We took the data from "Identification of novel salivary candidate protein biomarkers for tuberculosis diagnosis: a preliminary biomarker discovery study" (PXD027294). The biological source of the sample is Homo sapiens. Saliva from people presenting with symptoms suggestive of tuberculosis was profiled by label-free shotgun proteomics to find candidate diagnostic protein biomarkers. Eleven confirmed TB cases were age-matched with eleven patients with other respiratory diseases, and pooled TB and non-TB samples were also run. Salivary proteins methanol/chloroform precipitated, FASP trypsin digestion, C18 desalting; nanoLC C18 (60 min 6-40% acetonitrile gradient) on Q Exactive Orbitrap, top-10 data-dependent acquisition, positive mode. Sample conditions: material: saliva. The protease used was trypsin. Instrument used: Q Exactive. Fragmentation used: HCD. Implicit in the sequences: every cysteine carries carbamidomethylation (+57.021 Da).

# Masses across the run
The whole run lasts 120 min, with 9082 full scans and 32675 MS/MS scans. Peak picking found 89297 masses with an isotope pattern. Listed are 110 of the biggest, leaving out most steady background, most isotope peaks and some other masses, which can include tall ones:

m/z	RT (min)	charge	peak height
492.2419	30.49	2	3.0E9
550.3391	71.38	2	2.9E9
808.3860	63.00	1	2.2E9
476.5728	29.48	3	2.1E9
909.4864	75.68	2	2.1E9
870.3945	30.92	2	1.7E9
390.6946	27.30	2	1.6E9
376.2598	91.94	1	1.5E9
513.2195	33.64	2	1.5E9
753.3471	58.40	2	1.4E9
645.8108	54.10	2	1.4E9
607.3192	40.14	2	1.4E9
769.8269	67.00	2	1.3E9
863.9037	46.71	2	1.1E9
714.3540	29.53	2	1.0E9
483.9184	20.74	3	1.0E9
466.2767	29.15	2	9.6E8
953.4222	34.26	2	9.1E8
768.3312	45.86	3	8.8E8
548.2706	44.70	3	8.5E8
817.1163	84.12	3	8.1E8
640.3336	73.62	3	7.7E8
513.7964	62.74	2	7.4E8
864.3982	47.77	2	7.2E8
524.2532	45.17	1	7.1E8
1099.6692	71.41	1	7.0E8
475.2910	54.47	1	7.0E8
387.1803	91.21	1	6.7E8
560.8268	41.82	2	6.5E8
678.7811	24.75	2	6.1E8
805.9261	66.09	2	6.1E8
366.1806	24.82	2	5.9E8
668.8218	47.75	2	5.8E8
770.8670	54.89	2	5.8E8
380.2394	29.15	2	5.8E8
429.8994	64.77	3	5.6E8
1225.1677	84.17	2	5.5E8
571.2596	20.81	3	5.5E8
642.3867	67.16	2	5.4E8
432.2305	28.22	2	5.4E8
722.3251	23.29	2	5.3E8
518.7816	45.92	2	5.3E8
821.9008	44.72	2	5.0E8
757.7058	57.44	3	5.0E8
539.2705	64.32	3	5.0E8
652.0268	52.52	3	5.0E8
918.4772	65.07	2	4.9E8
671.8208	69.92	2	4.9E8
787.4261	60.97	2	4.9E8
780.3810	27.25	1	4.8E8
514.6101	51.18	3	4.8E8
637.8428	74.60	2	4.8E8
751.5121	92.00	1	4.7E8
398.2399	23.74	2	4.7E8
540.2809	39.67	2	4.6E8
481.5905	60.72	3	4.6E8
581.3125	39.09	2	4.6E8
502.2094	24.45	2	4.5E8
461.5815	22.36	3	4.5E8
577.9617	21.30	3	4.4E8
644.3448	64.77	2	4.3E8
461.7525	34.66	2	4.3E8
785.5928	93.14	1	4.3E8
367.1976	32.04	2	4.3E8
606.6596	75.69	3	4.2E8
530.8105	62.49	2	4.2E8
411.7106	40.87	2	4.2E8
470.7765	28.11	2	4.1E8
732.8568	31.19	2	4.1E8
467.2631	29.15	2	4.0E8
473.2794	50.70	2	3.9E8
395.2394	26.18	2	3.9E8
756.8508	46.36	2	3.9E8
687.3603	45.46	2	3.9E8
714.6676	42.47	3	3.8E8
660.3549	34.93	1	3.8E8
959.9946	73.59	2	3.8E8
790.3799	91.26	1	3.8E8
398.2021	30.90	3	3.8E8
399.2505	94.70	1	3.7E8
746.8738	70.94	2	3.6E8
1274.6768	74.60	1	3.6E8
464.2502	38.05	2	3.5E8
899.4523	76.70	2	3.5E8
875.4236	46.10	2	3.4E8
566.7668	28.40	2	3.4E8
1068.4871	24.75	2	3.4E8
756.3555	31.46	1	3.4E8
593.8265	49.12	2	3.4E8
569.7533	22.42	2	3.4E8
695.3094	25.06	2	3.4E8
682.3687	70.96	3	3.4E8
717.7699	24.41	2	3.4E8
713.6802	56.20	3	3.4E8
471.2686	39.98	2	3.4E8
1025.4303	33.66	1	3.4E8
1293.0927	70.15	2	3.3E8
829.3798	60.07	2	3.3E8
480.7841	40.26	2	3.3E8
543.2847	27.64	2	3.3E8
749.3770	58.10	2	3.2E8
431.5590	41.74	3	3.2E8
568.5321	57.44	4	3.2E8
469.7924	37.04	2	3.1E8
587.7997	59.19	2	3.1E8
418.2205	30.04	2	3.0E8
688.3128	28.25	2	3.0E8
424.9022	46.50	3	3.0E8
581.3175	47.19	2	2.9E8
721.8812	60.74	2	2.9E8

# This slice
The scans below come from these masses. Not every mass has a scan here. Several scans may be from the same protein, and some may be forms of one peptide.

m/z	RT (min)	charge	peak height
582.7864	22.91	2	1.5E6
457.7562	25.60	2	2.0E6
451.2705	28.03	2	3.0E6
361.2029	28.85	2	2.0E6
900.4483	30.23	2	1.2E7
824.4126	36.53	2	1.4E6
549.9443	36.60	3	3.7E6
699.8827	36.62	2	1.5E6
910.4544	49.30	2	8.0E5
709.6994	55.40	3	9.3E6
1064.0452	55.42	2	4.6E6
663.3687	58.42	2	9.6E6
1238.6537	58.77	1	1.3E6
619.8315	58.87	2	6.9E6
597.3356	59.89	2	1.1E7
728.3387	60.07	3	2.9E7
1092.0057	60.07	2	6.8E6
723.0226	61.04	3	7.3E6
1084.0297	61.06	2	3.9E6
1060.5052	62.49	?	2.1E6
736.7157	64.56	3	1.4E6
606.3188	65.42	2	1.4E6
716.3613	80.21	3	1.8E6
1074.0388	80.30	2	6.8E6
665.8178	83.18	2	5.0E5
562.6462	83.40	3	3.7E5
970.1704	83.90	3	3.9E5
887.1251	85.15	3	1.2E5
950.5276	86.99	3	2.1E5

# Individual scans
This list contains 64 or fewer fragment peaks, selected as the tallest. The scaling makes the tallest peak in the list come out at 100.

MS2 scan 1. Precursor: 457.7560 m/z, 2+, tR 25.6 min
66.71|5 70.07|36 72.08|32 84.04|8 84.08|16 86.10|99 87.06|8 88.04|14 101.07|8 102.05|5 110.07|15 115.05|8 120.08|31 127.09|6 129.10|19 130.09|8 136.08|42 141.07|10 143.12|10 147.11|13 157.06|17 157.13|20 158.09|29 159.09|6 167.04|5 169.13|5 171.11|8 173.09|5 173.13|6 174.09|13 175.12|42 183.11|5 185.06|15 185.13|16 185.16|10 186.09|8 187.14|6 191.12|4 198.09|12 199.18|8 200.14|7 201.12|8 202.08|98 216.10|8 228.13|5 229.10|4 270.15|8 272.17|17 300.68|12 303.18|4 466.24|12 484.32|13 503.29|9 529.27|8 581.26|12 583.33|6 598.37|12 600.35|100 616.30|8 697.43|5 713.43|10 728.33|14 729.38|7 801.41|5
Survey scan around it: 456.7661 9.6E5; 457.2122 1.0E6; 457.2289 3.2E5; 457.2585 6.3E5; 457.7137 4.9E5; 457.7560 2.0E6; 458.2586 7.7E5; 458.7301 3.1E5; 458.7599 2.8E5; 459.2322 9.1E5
Peaks accounted for:
m/z 175.12: y1 +R
m/z 503.29: y4 +TNL
m/z 600.35: y5 +P
m/z 300.68: y5++
m/z 713.43: y6 +I
m/z 202.08: b2 +SN
m/z 158.09: y1-NH3
m/z 185.06: b2-NH3
m/z 174.09: a2
m/z 198.09: int. TN-H2O
m/z 200.14: int. NI-CO
m/z 216.10: int. TN
m/z 228.13: int. NI
m/z 70.07: P immonium
m/z 86.10: L/I immonium
m/z 87.06: N immonium
Proposed peptides:
1. SNIPTNLR (95%)
Source protein: Fibrinogen beta chain (FGB, P02675)

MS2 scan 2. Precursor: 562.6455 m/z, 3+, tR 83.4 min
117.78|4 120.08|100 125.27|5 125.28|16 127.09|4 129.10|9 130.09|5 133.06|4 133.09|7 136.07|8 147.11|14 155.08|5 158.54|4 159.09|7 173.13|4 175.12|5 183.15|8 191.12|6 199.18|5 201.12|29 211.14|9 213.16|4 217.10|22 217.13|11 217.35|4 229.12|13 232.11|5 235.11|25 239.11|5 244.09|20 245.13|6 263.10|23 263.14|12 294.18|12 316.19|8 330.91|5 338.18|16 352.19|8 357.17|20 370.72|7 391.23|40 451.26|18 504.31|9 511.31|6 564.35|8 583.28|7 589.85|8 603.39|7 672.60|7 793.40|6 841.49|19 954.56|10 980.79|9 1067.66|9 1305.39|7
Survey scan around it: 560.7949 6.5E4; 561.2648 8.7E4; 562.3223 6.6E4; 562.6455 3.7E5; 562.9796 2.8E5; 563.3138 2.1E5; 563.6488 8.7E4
Peaks accounted for:
m/z 147.11: y1 +K
m/z 294.18: y2 +F
m/z 391.23: y3 +P
m/z 504.31: y4 +L
m/z 603.39: y5 +V
m/z 370.72: y6++ +H
m/z 841.49: y7 +T
m/z 954.56: y8 +I
m/z 1067.66: y9 +L
m/z 263.10: b2 +FD
m/z 129.10: y1-H2O
m/z 130.09: y1-NH3
m/z 589.85: y10-NH3++
m/z 235.11: a2
m/z 183.15: int. LP-CO
m/z 201.12: int. DL-CO
m/z 211.14: int. LP
m/z 213.16: int. VL
m/z 217.13: int. PF-CO
m/z 229.12: int. DL
m/z 244.09: int. DQ
m/z 245.13: int. PF
m/z 338.18: int. THV
m/z 352.19: int. ITH
m/z 357.17: int. LDQ
m/z 451.26: int. ITHV
m/z 120.08: F immonium
Proposed peptides:
1. FDLDQLITHVLPFK (99%)
Source protein: All-trans-retinol dehydrogenase [NAD(+)] ADH7 (ADH7, P40394)

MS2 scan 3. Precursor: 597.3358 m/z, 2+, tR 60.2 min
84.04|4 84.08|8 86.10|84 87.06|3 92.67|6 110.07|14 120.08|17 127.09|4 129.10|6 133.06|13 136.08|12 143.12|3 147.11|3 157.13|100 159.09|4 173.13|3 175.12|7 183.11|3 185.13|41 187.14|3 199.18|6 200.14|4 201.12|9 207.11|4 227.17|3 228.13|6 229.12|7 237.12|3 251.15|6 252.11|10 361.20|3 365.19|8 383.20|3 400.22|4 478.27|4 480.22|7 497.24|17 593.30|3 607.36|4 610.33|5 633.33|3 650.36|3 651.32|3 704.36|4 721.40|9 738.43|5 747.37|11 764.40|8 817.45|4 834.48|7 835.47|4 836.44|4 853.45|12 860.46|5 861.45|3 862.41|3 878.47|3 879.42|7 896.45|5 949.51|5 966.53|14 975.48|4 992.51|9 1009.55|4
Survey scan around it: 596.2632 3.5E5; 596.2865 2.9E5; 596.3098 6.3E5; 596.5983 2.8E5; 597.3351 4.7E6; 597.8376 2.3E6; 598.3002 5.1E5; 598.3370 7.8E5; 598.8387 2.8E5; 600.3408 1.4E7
Peaks accounted for: -
Proposed peptides: unassigned

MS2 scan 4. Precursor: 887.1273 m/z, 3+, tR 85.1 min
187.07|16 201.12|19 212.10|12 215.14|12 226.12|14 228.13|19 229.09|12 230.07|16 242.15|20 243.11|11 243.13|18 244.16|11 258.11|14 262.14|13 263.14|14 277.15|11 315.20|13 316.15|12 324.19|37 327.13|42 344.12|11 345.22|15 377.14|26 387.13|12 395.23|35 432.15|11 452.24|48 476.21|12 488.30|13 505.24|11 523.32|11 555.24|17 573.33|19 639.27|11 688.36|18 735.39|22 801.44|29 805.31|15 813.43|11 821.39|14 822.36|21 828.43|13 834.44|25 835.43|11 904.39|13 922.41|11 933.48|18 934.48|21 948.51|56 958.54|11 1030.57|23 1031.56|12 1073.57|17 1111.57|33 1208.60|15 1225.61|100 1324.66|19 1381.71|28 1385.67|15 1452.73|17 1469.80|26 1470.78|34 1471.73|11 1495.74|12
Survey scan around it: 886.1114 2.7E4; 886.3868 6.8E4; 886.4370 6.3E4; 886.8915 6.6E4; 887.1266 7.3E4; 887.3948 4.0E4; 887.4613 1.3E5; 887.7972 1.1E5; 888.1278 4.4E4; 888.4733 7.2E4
Peaks accounted for:
m/z 958.54: y8
m/z 1073.57: y9 +D
m/z 813.43: y14++
m/z 229.09: b2 +NN
m/z 344.12: b3 +D
m/z 822.36: b7
m/z 1495.74: y13-NH3
m/z 805.31: b7-NH3
m/z 904.39: b8-NH3
Proposed peptides:
1. NNDLSMFVLLPNDIDGLEKIIDK[+43.0058] (20%)
2. NNDLSMFVLLPNDIDGLEK[+43.0058]IIDK (15%)
Source protein: Serpin B13 (SERPINB13, Q9UIV8), if the peptide is right

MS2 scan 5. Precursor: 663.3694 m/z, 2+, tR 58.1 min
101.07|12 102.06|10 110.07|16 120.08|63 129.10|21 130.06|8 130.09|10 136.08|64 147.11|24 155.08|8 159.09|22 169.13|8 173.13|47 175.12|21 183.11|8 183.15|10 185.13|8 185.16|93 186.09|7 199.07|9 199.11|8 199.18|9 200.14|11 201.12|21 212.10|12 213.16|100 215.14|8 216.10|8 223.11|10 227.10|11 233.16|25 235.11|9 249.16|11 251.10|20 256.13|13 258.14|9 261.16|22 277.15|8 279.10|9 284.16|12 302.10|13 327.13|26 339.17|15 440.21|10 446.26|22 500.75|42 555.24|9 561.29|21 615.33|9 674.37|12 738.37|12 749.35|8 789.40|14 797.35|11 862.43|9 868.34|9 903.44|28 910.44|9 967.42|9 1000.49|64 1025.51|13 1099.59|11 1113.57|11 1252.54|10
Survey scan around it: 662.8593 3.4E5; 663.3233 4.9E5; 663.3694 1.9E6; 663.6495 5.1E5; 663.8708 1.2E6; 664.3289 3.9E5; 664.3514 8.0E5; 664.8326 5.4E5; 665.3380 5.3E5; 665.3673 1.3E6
Peaks accounted for:
m/z 147.11: y1 +K
m/z 446.26: y4 +GLE
m/z 561.29: y5 +D
m/z 674.37: y6 +I
m/z 789.40: y7 +D
m/z 903.44: y8 +N
m/z 1000.49: y9 +P
m/z 500.75: y9++
m/z 1113.57: y10 +L
m/z 213.16: b2 +VL
m/z 129.10: y1-H2O
m/z 130.09: y1-NH3
m/z 258.14: y2-H2O
m/z 185.16: a2
m/z 327.13: int. PND
m/z 440.21: int. LPND
m/z 555.24: int. PNDID
m/z 102.06: E immonium
Proposed peptides:
1. VLLPNDIDGLEK (99%)
Source protein: Serpin B13 (SERPINB13, Q9UIV8)

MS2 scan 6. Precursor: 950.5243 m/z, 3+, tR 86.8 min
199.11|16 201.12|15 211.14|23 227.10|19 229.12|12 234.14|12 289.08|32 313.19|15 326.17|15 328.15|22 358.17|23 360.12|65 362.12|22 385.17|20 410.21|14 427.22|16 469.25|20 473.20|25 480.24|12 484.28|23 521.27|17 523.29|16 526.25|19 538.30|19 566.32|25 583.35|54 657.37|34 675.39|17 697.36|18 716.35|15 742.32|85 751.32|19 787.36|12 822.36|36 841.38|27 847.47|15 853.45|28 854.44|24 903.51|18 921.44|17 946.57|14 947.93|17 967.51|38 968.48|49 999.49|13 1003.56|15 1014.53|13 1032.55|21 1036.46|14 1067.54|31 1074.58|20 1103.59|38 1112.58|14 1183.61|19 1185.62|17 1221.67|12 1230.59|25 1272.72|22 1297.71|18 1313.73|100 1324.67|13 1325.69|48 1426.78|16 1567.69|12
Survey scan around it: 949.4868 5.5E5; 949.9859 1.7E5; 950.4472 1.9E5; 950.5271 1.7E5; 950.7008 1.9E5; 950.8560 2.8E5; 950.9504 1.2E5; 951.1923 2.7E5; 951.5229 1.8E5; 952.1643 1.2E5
Peaks accounted for:
m/z 234.14: y2 +SK
m/z 675.39: y6
m/z 903.51: y8 +DI
m/z 1032.55: y9 +E
m/z 1103.59: y10 +A
m/z 1313.73: y12 +PL
m/z 657.37: y12++
m/z 1183.61: y22++
m/z 313.19: b3 +LAQ
m/z 484.28: b4 +K[+43.0058]
m/z 583.35: b5 +V
m/z 967.51: b9
m/z 1324.67: b12 +LED
m/z 1014.53: y9-H2O
m/z 566.32: b5-NH3
m/z 385.17: int. PTAD
m/z 526.25: int. PLAED
Proposed peptides:
1. LAQK[+43.0058]VPTADLEDVLPLAEDITNILSK (40%)
Source protein: Vitamin D-binding protein (GC, P02774), if the peptide is right

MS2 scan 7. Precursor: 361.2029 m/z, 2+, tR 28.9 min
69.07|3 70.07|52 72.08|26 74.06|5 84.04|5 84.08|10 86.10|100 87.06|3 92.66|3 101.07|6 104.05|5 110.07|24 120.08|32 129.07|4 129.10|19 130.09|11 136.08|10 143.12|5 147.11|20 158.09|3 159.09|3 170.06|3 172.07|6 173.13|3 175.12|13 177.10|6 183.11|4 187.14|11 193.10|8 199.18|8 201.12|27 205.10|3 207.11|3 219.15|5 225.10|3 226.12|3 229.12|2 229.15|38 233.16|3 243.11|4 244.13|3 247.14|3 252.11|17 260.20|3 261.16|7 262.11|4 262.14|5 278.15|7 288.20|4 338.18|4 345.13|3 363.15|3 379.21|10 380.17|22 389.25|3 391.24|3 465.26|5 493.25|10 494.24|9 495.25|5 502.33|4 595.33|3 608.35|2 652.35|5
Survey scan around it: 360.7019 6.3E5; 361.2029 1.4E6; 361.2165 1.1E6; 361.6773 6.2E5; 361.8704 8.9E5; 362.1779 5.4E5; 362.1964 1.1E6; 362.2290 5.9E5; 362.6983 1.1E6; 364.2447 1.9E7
Peaks accounted for: -
Proposed peptides: no reliable match

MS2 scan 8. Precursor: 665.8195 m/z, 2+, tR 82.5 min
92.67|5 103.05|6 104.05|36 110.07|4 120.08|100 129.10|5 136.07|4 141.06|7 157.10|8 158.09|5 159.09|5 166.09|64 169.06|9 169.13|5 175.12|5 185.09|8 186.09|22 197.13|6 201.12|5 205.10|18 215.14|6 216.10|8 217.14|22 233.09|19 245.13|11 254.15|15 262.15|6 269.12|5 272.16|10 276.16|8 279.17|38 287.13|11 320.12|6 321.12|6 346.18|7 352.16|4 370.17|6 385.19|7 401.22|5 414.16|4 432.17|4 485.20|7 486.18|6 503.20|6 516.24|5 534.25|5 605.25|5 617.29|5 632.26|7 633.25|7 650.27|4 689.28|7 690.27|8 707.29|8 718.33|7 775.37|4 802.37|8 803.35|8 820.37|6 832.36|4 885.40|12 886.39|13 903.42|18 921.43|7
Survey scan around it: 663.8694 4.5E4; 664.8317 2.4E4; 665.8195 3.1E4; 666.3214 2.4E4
Peaks accounted for:
m/z 166.09: y1 +F
m/z 279.17: y2 +L
m/z 186.09: b2 +AN
m/z 287.13: b3 +T
m/z 503.20: b5 +TD
m/z 650.27: b6 +F
m/z 707.29: b7 +G
m/z 820.37: b8 +L
m/z 921.43: b9 +T
m/z 169.06: b2-NH3
m/z 269.12: b3-H2O
m/z 370.17: b4-H2O
m/z 485.20: b5-H2O
m/z 486.18: b5-NH3
m/z 632.26: b6-H2O
m/z 633.25: b6-NH3
m/z 689.28: b7-H2O
m/z 690.27: b7-NH3
m/z 802.37: b8-H2O
m/z 803.35: b8-NH3
m/z 903.42: b9-H2O
m/z 158.09: a2
m/z 197.13: int. LT-H2O
m/z 205.10: int. TM-CO
m/z 215.14: int. LT
m/z 216.10: int. NT
m/z 217.14: int. ML-CO
m/z 233.09: int. TM
m/z 245.13: int. ML
m/z 254.15: int. GLT-H2O
m/z 272.16: int. GLT
m/z 320.12: int. DFG
m/z 346.18: int. LTM
m/z 432.17: int. NTTD
m/z 104.05: M immonium
m/z 120.08: F immonium
Proposed peptides:
1. ANTTDFGLTMLF (99%)
Source protein: Interleukin-36 alpha (IL36A, Q9UHA7)

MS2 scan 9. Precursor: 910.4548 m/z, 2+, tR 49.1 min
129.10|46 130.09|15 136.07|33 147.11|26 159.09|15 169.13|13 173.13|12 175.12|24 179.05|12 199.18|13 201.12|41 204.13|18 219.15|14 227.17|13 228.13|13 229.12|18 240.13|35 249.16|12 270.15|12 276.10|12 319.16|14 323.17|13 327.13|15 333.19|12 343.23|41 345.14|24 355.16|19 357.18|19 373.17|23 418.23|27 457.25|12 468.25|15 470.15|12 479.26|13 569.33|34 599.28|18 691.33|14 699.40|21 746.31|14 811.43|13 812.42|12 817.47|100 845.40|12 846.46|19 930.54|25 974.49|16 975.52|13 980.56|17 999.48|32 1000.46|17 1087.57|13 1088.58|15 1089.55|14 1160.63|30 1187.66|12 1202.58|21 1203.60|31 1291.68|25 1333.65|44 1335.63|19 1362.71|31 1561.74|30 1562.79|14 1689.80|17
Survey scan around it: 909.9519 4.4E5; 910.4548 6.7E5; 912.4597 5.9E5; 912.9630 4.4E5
Peaks accounted for:
m/z 147.11: y1 +K
m/z 343.23: y3 +PV
m/z 569.33: y5 +PE
m/z 811.43: y7 +NQ
m/z 974.49: y8 +Y
m/z 1087.57: y9 +L
m/z 1202.58: y10 +D
m/z 1333.65: y11 +M
m/z 1561.74: y13 +DI
m/z 373.17: b3 +EKD
m/z 845.40: b7
m/z 129.10: y1-H2O
m/z 130.09: y1-NH3
m/z 240.13: b2-H2O
m/z 355.16: b3-H2O
m/z 468.25: b4-H2O
m/z 599.28: b5-H2O
m/z 136.07: Y immonium
m/z 1088.58: y9 M+1
m/z 1203.60: y10 M+1
Proposed peptides:
1. EKDIMDLYNQPEPVK selected as M+1 (99%)
Source protein: Interleukin-36 alpha (IL36A, Q9UHA7)

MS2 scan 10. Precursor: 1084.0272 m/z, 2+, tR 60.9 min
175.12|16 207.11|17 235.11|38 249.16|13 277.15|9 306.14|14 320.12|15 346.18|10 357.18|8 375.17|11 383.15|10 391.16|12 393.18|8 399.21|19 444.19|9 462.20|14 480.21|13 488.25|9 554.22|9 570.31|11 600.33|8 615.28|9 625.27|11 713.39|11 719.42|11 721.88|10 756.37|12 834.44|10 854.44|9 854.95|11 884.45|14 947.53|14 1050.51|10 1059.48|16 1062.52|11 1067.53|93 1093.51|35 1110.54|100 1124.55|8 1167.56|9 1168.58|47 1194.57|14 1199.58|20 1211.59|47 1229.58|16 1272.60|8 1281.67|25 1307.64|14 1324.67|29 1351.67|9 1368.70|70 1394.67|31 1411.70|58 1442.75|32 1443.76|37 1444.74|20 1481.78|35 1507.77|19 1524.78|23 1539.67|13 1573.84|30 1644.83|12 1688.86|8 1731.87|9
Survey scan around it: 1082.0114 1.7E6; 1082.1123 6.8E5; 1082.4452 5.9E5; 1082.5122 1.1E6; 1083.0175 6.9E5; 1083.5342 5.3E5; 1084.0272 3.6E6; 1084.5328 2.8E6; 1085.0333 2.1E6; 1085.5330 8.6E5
Peaks accounted for:
m/z 175.12: y1 +R
m/z 399.21: y3 +SH
m/z 570.31: y4 +K[+43.0058]
m/z 884.45: y6 +QW
m/z 1110.54: y8 +PE
m/z 1211.59: y9 +T
m/z 1324.67: y10 +L
m/z 1524.78: y12 +LS
m/z 235.11: b2 +YA
m/z 306.14: b3 +A
m/z 393.18: b4 +S
m/z 480.21: b5 +S
m/z 1093.51: y8-NH3
m/z 1194.57: y9-NH3
m/z 1307.64: y10-NH3
m/z 1507.77: y12-NH3
m/z 375.17: b4-H2O
m/z 462.20: b5-H2O
m/z 625.27: b6-H2O
m/z 207.11: a2
m/z 249.16: int. YL-CO
m/z 277.15: int. YL
m/z 444.19: int. EQW
m/z 615.28: int. EQWK[+43.0058]
Proposed peptides:
1. YAASSYLSLTPEQWK[+43.0058]SHR (90%)
Source protein: Immunoglobulin lambda-1 light chain (P0DOX8) (or a close relative)

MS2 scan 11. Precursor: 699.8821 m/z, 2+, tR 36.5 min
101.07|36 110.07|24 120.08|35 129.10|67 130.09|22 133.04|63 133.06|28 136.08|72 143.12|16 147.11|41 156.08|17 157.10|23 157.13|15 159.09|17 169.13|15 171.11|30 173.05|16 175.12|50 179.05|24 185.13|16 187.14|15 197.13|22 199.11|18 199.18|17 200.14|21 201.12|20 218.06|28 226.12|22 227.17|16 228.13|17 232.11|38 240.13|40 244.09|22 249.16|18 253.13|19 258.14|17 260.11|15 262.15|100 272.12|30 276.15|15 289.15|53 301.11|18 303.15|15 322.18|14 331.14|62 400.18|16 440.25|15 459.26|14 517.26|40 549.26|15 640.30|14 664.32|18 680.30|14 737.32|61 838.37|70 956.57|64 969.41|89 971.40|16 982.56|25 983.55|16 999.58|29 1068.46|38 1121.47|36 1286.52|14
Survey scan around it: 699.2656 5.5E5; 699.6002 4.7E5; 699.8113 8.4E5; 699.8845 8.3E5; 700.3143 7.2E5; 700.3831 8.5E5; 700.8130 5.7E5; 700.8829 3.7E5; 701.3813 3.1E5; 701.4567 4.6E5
Peaks accounted for:
m/z 147.11: y1 +K
m/z 276.15: y2 +E
m/z 999.58: y8
m/z 157.10: b2 +VG
m/z 272.12: b3 +D
m/z 400.18: b4 +Q
m/z 130.09: y1-NH3
m/z 258.14: y2-H2O
m/z 982.56: y8-NH3
m/z 129.10: a2
m/z 101.07: Q immonium
Proposed peptides:
1. VGDQPTLQLK[+43.0058]EK (40%)
Source protein: Interleukin-36 alpha (IL36A, Q9UHA7), if the peptide is right

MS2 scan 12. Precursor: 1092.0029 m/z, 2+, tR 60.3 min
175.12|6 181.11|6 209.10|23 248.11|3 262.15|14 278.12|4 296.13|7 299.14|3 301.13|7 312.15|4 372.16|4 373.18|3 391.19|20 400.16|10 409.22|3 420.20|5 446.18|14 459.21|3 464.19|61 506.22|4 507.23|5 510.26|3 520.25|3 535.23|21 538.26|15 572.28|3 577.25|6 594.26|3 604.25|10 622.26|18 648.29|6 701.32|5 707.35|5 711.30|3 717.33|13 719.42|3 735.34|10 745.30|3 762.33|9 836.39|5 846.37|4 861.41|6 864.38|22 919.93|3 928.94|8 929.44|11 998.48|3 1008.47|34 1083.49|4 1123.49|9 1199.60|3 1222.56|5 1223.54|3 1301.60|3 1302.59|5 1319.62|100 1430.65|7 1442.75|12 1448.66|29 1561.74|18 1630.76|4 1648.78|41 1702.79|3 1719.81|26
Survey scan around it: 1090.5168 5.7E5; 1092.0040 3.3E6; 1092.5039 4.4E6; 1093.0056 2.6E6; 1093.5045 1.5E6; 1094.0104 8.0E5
Peaks accounted for:
m/z 175.12: y1 +R
m/z 262.15: y2 +S
m/z 391.19: y3 +E
m/z 506.22: y4 +D
m/z 577.25: y5 +A
m/z 648.29: y6 +A
m/z 762.33: y7 +N
m/z 861.41: y8 +V
m/z 1008.47: y9 +F
m/z 1123.49: y10 +D
m/z 1222.56: y11 +V
m/z 1319.62: y12 +P
m/z 1448.66: y13 +E
m/z 1561.74: y14 +L
m/z 1648.78: y15 +S
m/z 1719.81: y16 +A
m/z 928.94: y17++ +H
m/z 464.19: b3 +YYH
m/z 535.23: b4 +A
m/z 622.26: b5 +S
m/z 735.34: b6 +L
m/z 864.38: b7 +E
m/z 373.18: y3-H2O
m/z 745.30: y7-NH3
m/z 1301.60: y12-H2O
m/z 1302.59: y12-NH3
m/z 1430.65: y13-H2O
m/z 1630.76: y15-H2O
m/z 1702.79: y16-NH3
m/z 919.93: y17-H2O++
m/z 446.18: b3-H2O
m/z 604.25: b5-H2O
m/z 717.33: b6-H2O
m/z 846.37: b7-H2O
m/z 299.14: a2
m/z 507.23: a4
m/z 594.26: a5
m/z 707.35: a6
m/z 836.39: a7
m/z 1083.49: p-NH3++
m/z 181.11: int. HA-CO
m/z 209.10: int. HA
m/z 278.12: int. HAS-H2O
m/z 296.13: int. HAS
m/z 301.13: int. YH
m/z 312.15: int. PVD
m/z 372.16: int. YHA
m/z 409.22: int. HASL
m/z 929.44: y17++ M+1
Proposed peptides:
1. YYHASLEPVDFVNAADESR (99%)
Source protein: Serpin B13 (SERPINB13, Q9UIV8)

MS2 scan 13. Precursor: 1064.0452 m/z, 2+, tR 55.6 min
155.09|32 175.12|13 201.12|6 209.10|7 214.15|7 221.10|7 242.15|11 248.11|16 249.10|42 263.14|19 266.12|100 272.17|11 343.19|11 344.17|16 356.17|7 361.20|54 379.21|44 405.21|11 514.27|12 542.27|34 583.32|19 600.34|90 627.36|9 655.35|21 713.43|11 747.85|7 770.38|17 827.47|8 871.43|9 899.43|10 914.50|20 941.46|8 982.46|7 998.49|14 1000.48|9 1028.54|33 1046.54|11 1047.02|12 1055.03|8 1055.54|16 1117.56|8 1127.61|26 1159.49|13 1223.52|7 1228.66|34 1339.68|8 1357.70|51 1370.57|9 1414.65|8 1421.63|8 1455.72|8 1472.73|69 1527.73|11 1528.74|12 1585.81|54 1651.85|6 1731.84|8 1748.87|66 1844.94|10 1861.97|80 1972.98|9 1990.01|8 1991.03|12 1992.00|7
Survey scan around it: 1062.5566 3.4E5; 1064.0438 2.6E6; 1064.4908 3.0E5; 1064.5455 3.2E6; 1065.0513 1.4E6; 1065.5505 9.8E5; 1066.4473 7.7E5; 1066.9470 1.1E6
Compared with scan 1, the neutral mass is about 1212.58 Da heavier. The peaks in common include that scan's y1, y5 and y6. Moved by the same mass: scan 1's b2 to 1414.65 (b12 here).
Peaks accounted for:
m/z 175.12: y1 +R
m/z 600.34: y5
m/z 713.43: y6 +I
m/z 827.47: y7 +N
m/z 914.50: y8 +S
m/z 1028.54: y9 +N
m/z 1127.61: y10 +V
m/z 1228.66: y11 +T
m/z 1357.70: y12 +E
m/z 1472.73: y13 +D
m/z 1585.81: y14 +I
m/z 1748.87: y15 +Y
m/z 1861.97: y16 +L
m/z 1990.01: y17 +Q
m/z 266.12: b2 +HQ
m/z 379.21: b3 +L
m/z 542.27: b4 +Y
m/z 655.35: b5 +I
m/z 770.38: b6 +D
m/z 899.43: b7 +E
m/z 1000.48: b8 +T
m/z 1414.65: b12
m/z 1527.73: b13 +I
m/z 583.32: y5-NH3
m/z 1339.68: y12-H2O
m/z 1731.84: y15-NH3
m/z 1844.94: y16-NH3
m/z 1972.98: y17-NH3
m/z 248.11: b2-H2O
m/z 249.10: b2-NH3
m/z 361.20: b3-H2O
m/z 982.46: b8-H2O
m/z 514.27: a4
m/z 627.36: a5
m/z 871.43: a7
m/z 1055.03: p-H2O++
m/z 201.12: int. TV
m/z 214.15: int. QL-CO
m/z 242.15: int. QL
m/z 405.21: int. QLY
m/z 1055.54: p-H2O++ M+1
m/z 1528.74: b13 M+1
m/z 1991.03: y17 M+1
Proposed peptides:
1. HQLYIDETVNSNIPTNLR (99%)
Source protein: Fibrinogen beta chain (FGB, P02675)

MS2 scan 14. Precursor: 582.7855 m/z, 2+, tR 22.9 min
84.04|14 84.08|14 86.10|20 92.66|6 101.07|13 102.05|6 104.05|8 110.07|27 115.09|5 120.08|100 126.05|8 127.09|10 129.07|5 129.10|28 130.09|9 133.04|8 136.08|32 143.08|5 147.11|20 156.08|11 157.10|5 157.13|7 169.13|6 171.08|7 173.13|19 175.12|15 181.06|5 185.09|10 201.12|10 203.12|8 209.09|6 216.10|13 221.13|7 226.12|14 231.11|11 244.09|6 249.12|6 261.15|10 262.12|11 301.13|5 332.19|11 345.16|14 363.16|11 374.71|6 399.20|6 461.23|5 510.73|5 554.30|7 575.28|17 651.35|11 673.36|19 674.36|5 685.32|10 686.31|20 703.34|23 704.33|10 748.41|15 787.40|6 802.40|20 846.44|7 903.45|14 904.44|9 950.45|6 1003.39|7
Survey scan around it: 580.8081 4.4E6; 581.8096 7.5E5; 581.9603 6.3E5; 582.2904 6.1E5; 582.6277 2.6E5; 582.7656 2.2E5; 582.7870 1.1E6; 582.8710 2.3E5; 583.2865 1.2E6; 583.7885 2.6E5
Peaks accounted for:
m/z 147.11: y1 +K
m/z 261.15: y2 +N
m/z 332.19: y3 +A
m/z 461.23: y4 +E
m/z 575.28: y5 +N
m/z 703.34: y6 +Q
m/z 802.40: y7 +V
m/z 903.45: y8 +T
m/z 262.12: b3 +GGF
m/z 363.16: b4 +T
m/z 129.10: y1-H2O
m/z 130.09: y1-NH3
m/z 685.32: y6-H2O
m/z 686.31: y6-NH3
m/z 345.16: b4-H2O
m/z 84.04: E-H2O immonium
m/z 84.08: K-NH3 immonium
m/z 101.07: Q immonium
m/z 102.05: E immonium
m/z 120.08: F immonium
Proposed peptides:
1. GGFTVQNEANK (99%)
Source protein: Fibrinogen beta chain (FGB, P02675)

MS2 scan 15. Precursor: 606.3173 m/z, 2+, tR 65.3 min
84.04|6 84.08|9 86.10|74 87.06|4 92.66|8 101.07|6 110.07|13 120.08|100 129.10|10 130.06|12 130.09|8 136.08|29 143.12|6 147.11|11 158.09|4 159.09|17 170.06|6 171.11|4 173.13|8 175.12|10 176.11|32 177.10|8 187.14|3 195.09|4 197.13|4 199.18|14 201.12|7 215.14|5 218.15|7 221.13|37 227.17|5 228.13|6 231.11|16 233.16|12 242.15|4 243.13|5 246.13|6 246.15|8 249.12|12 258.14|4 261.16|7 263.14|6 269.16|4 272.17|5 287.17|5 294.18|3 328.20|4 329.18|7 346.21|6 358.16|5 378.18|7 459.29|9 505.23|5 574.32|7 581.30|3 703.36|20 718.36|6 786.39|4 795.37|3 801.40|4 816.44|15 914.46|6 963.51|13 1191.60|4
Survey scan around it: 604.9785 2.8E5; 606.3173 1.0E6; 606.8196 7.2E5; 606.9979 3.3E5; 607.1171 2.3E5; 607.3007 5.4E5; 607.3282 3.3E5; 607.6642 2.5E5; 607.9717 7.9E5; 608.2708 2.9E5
Peaks accounted for:
m/z 147.11: y1 +K
m/z 218.15: y2 +A
m/z 346.21: y3 +Q
m/z 459.29: y4 +L
m/z 574.32: y5 +D
m/z 703.36: y6 +E
m/z 816.44: y7 +L
m/z 963.51: y8 +F
m/z 249.12: b2 +FT
m/z 129.10: y1-H2O
m/z 130.09: y1-NH3
m/z 201.12: y2-NH3
m/z 328.20: y3-H2O
m/z 329.18: y3-NH3
m/z 231.11: b2-H2O
m/z 378.18: b3-H2O
m/z 221.13: a2
m/z 215.14: int. LE-CO
m/z 233.16: int. FL-CO
m/z 242.15: int. LQ
m/z 243.13: int. LE
m/z 261.16: int. FL
m/z 358.16: int. LED
m/z 505.23: int. FLED
m/z 84.04: E-H2O immonium
m/z 84.08: K-NH3 immonium
m/z 86.10: L/I immonium
m/z 101.07: Q immonium
m/z 120.08: F immonium
Proposed peptides:
1. FTFLEDLQAK (99%)
Source protein: Serpin B13 (SERPINB13, Q9UIV8)

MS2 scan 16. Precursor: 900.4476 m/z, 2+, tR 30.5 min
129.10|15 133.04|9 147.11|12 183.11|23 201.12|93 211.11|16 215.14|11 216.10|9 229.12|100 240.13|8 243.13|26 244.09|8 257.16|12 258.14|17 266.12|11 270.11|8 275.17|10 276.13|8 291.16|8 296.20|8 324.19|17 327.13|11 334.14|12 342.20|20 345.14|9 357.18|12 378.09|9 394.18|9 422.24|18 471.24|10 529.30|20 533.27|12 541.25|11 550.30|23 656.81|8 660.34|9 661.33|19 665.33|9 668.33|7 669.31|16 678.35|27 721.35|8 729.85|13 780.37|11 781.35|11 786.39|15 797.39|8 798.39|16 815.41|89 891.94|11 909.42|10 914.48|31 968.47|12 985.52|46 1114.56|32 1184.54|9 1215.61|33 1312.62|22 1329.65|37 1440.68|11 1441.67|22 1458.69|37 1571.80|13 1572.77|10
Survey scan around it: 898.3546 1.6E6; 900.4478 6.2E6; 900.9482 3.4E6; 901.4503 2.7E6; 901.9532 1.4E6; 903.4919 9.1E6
Peaks accounted for:
m/z 147.11: y1 +K
m/z 275.17: y2 +Q
m/z 422.24: y3 +F
m/z 550.30: y4 +Q
m/z 678.35: y5 +Q
m/z 815.41: y6 +H
m/z 914.48: y7 +V
m/z 985.52: y8 +A
m/z 1114.56: y9 +E
m/z 1215.61: y10 +T
m/z 1329.65: y11 +N
m/z 665.33: y11++
m/z 1458.69: y12 +E
m/z 729.85: y12++
m/z 786.39: y13++ +I
m/z 229.12: b2 +EV
m/z 342.20: b3 +I
m/z 471.24: b4 +E
m/z 129.10: y1-H2O
m/z 257.16: y2-H2O
m/z 258.14: y2-NH3
m/z 533.27: y4-NH3
m/z 661.33: y5-NH3
m/z 798.39: y6-NH3
m/z 1312.62: y11-NH3
m/z 656.81: y11-NH3++
m/z 1440.68: y12-H2O
m/z 1441.67: y12-NH3
m/z 211.11: b2-H2O
m/z 324.19: b3-H2O
m/z 668.33: b6-H2O
m/z 669.31: b6-NH3
m/z 201.12: a2
m/z 215.14: int. IE-CO
m/z 216.10: int. NT
m/z 243.13: int. IE
m/z 244.09: int. EN
m/z 266.12: int. HQ
m/z 276.13: int. QF
m/z 327.13: int. ENT-H2O
m/z 345.14: int. ENT
m/z 357.18: int. IEN
m/z 394.18: int. HQQ
m/z 541.25: int. HQQF
Proposed peptides:
1. EVIENTEAVHQQFQK (99%)
Source protein: Serpin B13 (SERPINB13, Q9UIV8)

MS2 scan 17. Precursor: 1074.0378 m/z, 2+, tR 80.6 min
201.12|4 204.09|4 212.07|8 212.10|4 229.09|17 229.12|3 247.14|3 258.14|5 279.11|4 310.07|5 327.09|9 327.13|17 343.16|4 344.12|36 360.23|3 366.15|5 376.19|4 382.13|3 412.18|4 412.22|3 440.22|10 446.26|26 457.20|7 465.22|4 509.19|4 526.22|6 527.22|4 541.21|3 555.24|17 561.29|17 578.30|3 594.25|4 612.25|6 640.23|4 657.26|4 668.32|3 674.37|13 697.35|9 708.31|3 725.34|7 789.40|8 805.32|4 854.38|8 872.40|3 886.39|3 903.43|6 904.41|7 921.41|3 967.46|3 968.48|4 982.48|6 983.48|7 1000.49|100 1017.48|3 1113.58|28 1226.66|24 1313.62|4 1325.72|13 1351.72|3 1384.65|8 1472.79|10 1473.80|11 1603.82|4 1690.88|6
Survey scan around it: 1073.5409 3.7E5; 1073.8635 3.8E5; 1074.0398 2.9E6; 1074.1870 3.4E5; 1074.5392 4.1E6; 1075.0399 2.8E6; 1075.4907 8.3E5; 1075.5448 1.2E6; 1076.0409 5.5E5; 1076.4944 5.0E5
Against scan 5, this peptide measures about 821.34 Da heavier. Recurring here: that scan's y4, y5, y6, y7, y8, y9 and y10.
Peaks accounted for:
m/z 446.26: y4
m/z 561.29: y5 +D
m/z 674.37: y6 +I
m/z 789.40: y7 +D
m/z 903.43: y8 +N
m/z 1000.49: y9 +P
m/z 1113.58: y10 +L
m/z 1226.66: y11 +L
m/z 1325.72: y12 +V
m/z 1472.79: y13 +F
m/z 1603.82: y14 +M
m/z 1690.88: y15 +S
m/z 229.09: b2 +NN
m/z 344.12: b3 +D
m/z 457.20: b4 +L
m/z 921.41: b8
m/z 258.14: y2-H2O
m/z 982.48: y9-H2O
m/z 983.48: y9-NH3
m/z 212.07: b2-NH3
m/z 327.09: b3-NH3
m/z 526.22: b5-H2O
m/z 527.22: b5-NH3
m/z 657.26: b6-H2O
m/z 805.32: b7-NH3
m/z 1017.48: b9-NH3
m/z 201.12: int. LS
m/z 212.10: int. PN
m/z 229.12: int. DL
m/z 247.14: int. FV
m/z 279.11: int. MF
m/z 327.13: int. PND
m/z 343.16: int. NDL
m/z 360.23: int. FVL
m/z 366.15: int. SMF
m/z 465.22: int. SMFV
m/z 555.24: int. PNDID
m/z 1473.80: y13 M+1
Proposed peptides:
1. NNDLSMFVLLPNDIDGLEK (99%)
Source protein: Serpin B13 (SERPINB13, Q9UIV8)

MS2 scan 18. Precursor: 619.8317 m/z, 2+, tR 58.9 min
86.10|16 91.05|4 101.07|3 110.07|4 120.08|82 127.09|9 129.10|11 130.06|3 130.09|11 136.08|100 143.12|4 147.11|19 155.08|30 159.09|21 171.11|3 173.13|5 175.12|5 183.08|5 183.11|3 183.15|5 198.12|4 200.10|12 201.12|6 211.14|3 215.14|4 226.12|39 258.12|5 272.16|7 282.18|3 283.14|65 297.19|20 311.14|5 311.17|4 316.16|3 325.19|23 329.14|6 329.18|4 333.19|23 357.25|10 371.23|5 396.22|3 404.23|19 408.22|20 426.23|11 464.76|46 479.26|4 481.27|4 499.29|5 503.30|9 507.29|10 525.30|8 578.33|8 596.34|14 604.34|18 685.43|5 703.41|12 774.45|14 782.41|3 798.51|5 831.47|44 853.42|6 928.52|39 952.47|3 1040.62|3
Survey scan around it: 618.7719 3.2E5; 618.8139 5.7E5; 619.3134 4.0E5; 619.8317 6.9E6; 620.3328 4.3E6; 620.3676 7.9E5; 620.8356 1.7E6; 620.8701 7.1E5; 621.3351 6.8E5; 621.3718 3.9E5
Peaks accounted for:
m/z 147.11: y1 +K
m/z 333.19: y2 +W
m/z 404.23: y3 +A
m/z 503.30: y4 +V
m/z 604.34: y5 +T
m/z 703.41: y6 +V
m/z 774.45: y7 +A
m/z 831.47: y8 +G
m/z 928.52: y9 +P
m/z 464.76: y9++
m/z 311.14: b2 +FY
m/z 129.10: y1-H2O
m/z 130.09: y1-NH3
m/z 316.16: y2-NH3
m/z 283.14: a2
m/z 127.09: int. PG-CO
m/z 143.12: int. AV-CO
m/z 155.08: int. PG
m/z 171.11: int. AV
m/z 173.13: int. VT-CO
m/z 183.11: int. VT-H2O
m/z 201.12: int. VT
m/z 226.12: int. PGA
m/z 258.12: int. AW
m/z 272.16: int. AVT
m/z 325.19: int. PGAV
m/z 329.18: int. GAVT
m/z 371.23: int. AVTV
m/z 426.23: int. PGAVT
m/z 525.30: int. PGAVTV
m/z 120.08: F immonium
m/z 136.08: Y immonium
m/z 159.09: W immonium
Proposed peptides:
1. FYPGAVTVAWK (99%)
Source protein: Immunoglobulin lambda-1 light chain (P0DOX8) (or a close relative)

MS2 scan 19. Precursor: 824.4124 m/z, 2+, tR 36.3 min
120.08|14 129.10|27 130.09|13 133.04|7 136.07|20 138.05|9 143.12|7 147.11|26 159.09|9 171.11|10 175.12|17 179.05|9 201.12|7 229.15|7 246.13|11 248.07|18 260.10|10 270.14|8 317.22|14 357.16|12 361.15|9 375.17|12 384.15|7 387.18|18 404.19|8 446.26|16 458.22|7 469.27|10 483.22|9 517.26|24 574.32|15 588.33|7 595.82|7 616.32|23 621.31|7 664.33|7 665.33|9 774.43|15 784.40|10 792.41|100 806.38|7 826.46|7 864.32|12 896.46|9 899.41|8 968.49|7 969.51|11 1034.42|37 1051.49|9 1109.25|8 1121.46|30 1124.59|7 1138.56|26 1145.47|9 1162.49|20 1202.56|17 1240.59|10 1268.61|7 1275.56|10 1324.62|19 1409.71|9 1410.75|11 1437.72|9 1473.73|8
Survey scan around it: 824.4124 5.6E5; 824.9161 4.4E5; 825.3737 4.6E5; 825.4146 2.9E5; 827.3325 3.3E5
Peaks accounted for:
m/z 147.11: y1 +K
m/z 317.22: y3 +GL
m/z 446.26: y4 +E
m/z 248.07: b2 +SC
m/z 361.15: b3 +L
m/z 616.32: b5 +VR
m/z 826.46: b7 +PL
m/z 1202.56: b10 +M[+15.9949]ND
m/z 129.10: y1-H2O
m/z 130.09: y1-NH3
m/z 1138.56: b10-CH4SO
m/z 1437.72: b13-CH4SO
m/z 792.41: p-CH4SO++
m/z 133.04: C(cam) immonium
Proposed peptides:
1. SCLVRPLM[+15.9949]NDEGLK (99%)
Source protein: Aldehyde dehydrogenase, dimeric NADP-preferring (ALDH3A1, P30838)

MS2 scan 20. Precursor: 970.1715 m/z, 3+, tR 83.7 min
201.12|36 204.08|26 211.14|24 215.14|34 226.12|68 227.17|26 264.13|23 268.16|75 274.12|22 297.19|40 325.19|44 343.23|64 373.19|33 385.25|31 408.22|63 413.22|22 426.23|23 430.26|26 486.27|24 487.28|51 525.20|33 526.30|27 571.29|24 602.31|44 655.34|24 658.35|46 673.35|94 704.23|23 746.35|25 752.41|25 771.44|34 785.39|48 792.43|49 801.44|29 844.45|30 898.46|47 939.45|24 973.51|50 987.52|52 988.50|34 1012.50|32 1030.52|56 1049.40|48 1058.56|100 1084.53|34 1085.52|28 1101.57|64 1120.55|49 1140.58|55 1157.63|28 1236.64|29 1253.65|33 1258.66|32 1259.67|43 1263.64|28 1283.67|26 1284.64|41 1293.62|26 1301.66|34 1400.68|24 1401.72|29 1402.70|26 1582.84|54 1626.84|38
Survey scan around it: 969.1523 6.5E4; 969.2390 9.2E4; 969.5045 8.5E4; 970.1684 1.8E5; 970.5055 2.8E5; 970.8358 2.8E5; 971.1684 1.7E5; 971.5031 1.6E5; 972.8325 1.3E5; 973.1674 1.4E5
Peaks accounted for: -
Proposed peptides: not identified

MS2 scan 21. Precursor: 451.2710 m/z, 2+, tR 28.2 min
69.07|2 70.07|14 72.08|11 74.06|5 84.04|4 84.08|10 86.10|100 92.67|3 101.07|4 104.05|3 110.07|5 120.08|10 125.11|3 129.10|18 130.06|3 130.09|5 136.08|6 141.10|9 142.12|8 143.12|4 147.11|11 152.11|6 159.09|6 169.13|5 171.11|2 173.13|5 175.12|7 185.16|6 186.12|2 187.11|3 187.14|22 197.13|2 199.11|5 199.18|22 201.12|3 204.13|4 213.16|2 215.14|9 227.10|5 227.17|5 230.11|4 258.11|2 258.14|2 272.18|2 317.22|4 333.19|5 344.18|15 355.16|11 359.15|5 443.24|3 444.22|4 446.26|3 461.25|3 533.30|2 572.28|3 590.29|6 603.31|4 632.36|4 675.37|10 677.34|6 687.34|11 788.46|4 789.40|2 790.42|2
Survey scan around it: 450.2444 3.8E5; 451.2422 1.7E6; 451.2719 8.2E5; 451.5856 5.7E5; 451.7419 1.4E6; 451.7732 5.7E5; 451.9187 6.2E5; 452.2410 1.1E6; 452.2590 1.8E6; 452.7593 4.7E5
Peaks accounted for:
m/z 147.11: y1 +K
m/z 204.13: y2 +G
m/z 317.22: y3 +L
m/z 446.26: y4 +E
m/z 675.37: y6 +TQ
m/z 788.46: y7 +L
m/z 227.17: b2 +IL
m/z 129.10: y1-H2O
m/z 130.09: y1-NH3
m/z 186.12: y2-H2O
m/z 187.11: y2-NH3
m/z 199.18: a2
m/z 359.15: int. TQE
m/z 74.06: T immonium
m/z 84.04: E-H2O immonium
m/z 84.08: K-NH3 immonium
m/z 86.10: L/I immonium
m/z 101.07: Q immonium
Proposed peptides:
1. ILTQELGK (90%)
Source protein: Interleukin-36 alpha (IL36A, Q9UHA7)

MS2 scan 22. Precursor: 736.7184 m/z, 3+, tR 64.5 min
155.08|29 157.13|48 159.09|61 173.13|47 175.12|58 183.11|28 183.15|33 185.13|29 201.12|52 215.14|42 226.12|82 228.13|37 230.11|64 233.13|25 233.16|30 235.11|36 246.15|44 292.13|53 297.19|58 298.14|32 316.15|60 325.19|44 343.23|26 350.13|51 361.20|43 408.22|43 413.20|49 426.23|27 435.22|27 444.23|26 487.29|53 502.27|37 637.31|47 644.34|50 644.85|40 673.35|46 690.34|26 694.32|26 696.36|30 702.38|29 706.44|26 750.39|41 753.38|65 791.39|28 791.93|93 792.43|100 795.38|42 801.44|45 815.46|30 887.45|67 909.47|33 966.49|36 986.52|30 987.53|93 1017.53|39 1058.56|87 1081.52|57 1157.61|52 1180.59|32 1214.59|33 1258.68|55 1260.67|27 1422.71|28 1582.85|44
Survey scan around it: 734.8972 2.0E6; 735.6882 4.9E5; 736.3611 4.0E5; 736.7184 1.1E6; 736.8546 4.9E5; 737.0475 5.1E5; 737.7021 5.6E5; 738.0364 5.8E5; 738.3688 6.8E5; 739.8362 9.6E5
Peaks accounted for:
m/z 343.23: y3 +PVK
m/z 487.29: y5 +GS
m/z 673.35: y7 +AD
m/z 801.44: y8 +K
m/z 987.53: y9 +W
m/z 1058.56: y10 +A
m/z 1258.68: y12 +TV
m/z 1582.85: y16
m/z 791.93: y16++
m/z 201.12: b2 +IS
m/z 316.15: b3 +D
m/z 183.11: b2-H2O
m/z 298.14: b3-H2O
m/z 173.13: a2
m/z 226.12: int. PGA
m/z 228.13: int. GAV
m/z 325.19: int. PGAV
m/z 350.13: int. SDF
m/z 426.23: int. PGAVT
m/z 159.09: W immonium
m/z 792.43: y16++ M+1
Proposed peptides:
1. ISDFYPGAVTVAWKADGSPVK (99%)
Source protein: Immunoglobulin lambda-1 light chain (P0DOX8) (or a close relative)

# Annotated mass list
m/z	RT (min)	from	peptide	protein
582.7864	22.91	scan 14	GGFTVQNEANK	FGB
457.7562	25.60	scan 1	SNIPTNLR	FGB
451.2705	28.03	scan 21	ILTQELGK	IL36A
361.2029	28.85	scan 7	unassigned	-
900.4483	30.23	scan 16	EVIENTEAVHQQFQK	SERPINB13
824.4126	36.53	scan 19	SCLVRPLM[+15.9949]NDEGLK	ALDH3A1
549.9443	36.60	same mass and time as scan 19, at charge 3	SCLVRPLM[+15.9949]NDEGLK	ALDH3A1
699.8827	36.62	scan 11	VGDQPTLQLK[+43.0058]EK (only a guess)	IL36A, if the peptide is right
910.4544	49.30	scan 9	EKDIMDLYNQPEPVK selected as M+1	IL36A
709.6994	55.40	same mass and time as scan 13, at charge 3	HQLYIDETVNSNIPTNLR	FGB
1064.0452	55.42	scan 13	HQLYIDETVNSNIPTNLR	FGB
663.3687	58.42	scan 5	VLLPNDIDGLEK	SERPINB13
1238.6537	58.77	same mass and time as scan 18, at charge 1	FYPGAVTVAWK	Immunoglobulin lambda-1 light chain (P0DOX8) (or a close relative)
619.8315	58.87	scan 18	FYPGAVTVAWK	Immunoglobulin lambda-1 light chain (P0DOX8) (or a close relative)
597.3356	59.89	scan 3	unassigned	-
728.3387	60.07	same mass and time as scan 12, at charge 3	YYHASLEPVDFVNAADESR	SERPINB13
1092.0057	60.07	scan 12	YYHASLEPVDFVNAADESR	SERPINB13
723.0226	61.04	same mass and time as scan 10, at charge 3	YAASSYLSLTPEQWK[+43.0058]SHR	Immunoglobulin lambda-1 light chain (P0DOX8) (or a close relative)
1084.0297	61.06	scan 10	YAASSYLSLTPEQWK[+43.0058]SHR	Immunoglobulin lambda-1 light chain (P0DOX8) (or a close relative)
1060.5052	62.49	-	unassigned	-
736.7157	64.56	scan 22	ISDFYPGAVTVAWKADGSPVK	Immunoglobulin lambda-1 light chain (P0DOX8) (or a close relative)
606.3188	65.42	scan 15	FTFLEDLQAK	SERPINB13
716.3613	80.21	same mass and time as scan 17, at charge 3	NNDLSMFVLLPNDIDGLEK	SERPINB13
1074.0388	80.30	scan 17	NNDLSMFVLLPNDIDGLEK	SERPINB13
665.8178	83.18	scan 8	ANTTDFGLTMLF	IL36A
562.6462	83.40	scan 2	FDLDQLITHVLPFK	ADH7
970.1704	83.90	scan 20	unassigned	-
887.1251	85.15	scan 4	NNDLSMFVLLPNDIDGLEKIIDK[+43.0058] (only a guess)	SERPINB13, if the peptide is right
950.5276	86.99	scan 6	LAQK[+43.0058]VPTADLEDVLPLAEDITNILSK (only a guess)	GC, if the peptide is right

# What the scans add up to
- Scans 1, 13 and 14: 3 peptides of Fibrinogen beta chain (FGB, P02675). These scans cover residues 179-196 and 357-367 of its 491 residues.
- Scans 5, 12, 15, 16 and 17: 5 peptides of Serpin B13 (SERPINB13, Q9UIV8). These scans cover residues 74-88, 127-145, 222-231 and 239-257 of its 391 residues. Scan 4 may belong here too.
- Scans 8, 9 and 21: 3 peptides of Interleukin-36 alpha (IL36A, Q9UHA7). These scans cover residues 89-103 and 139-158 of its 158 residues. Scan 11 may belong here too.
- Scans 10, 18 and 22: 3 peptides of Immunoglobulin lambda-1 light chain (P0DOX8). These scans cover residues 140-160 and 176-193 of its 216 residues. Each could also come from a close relative.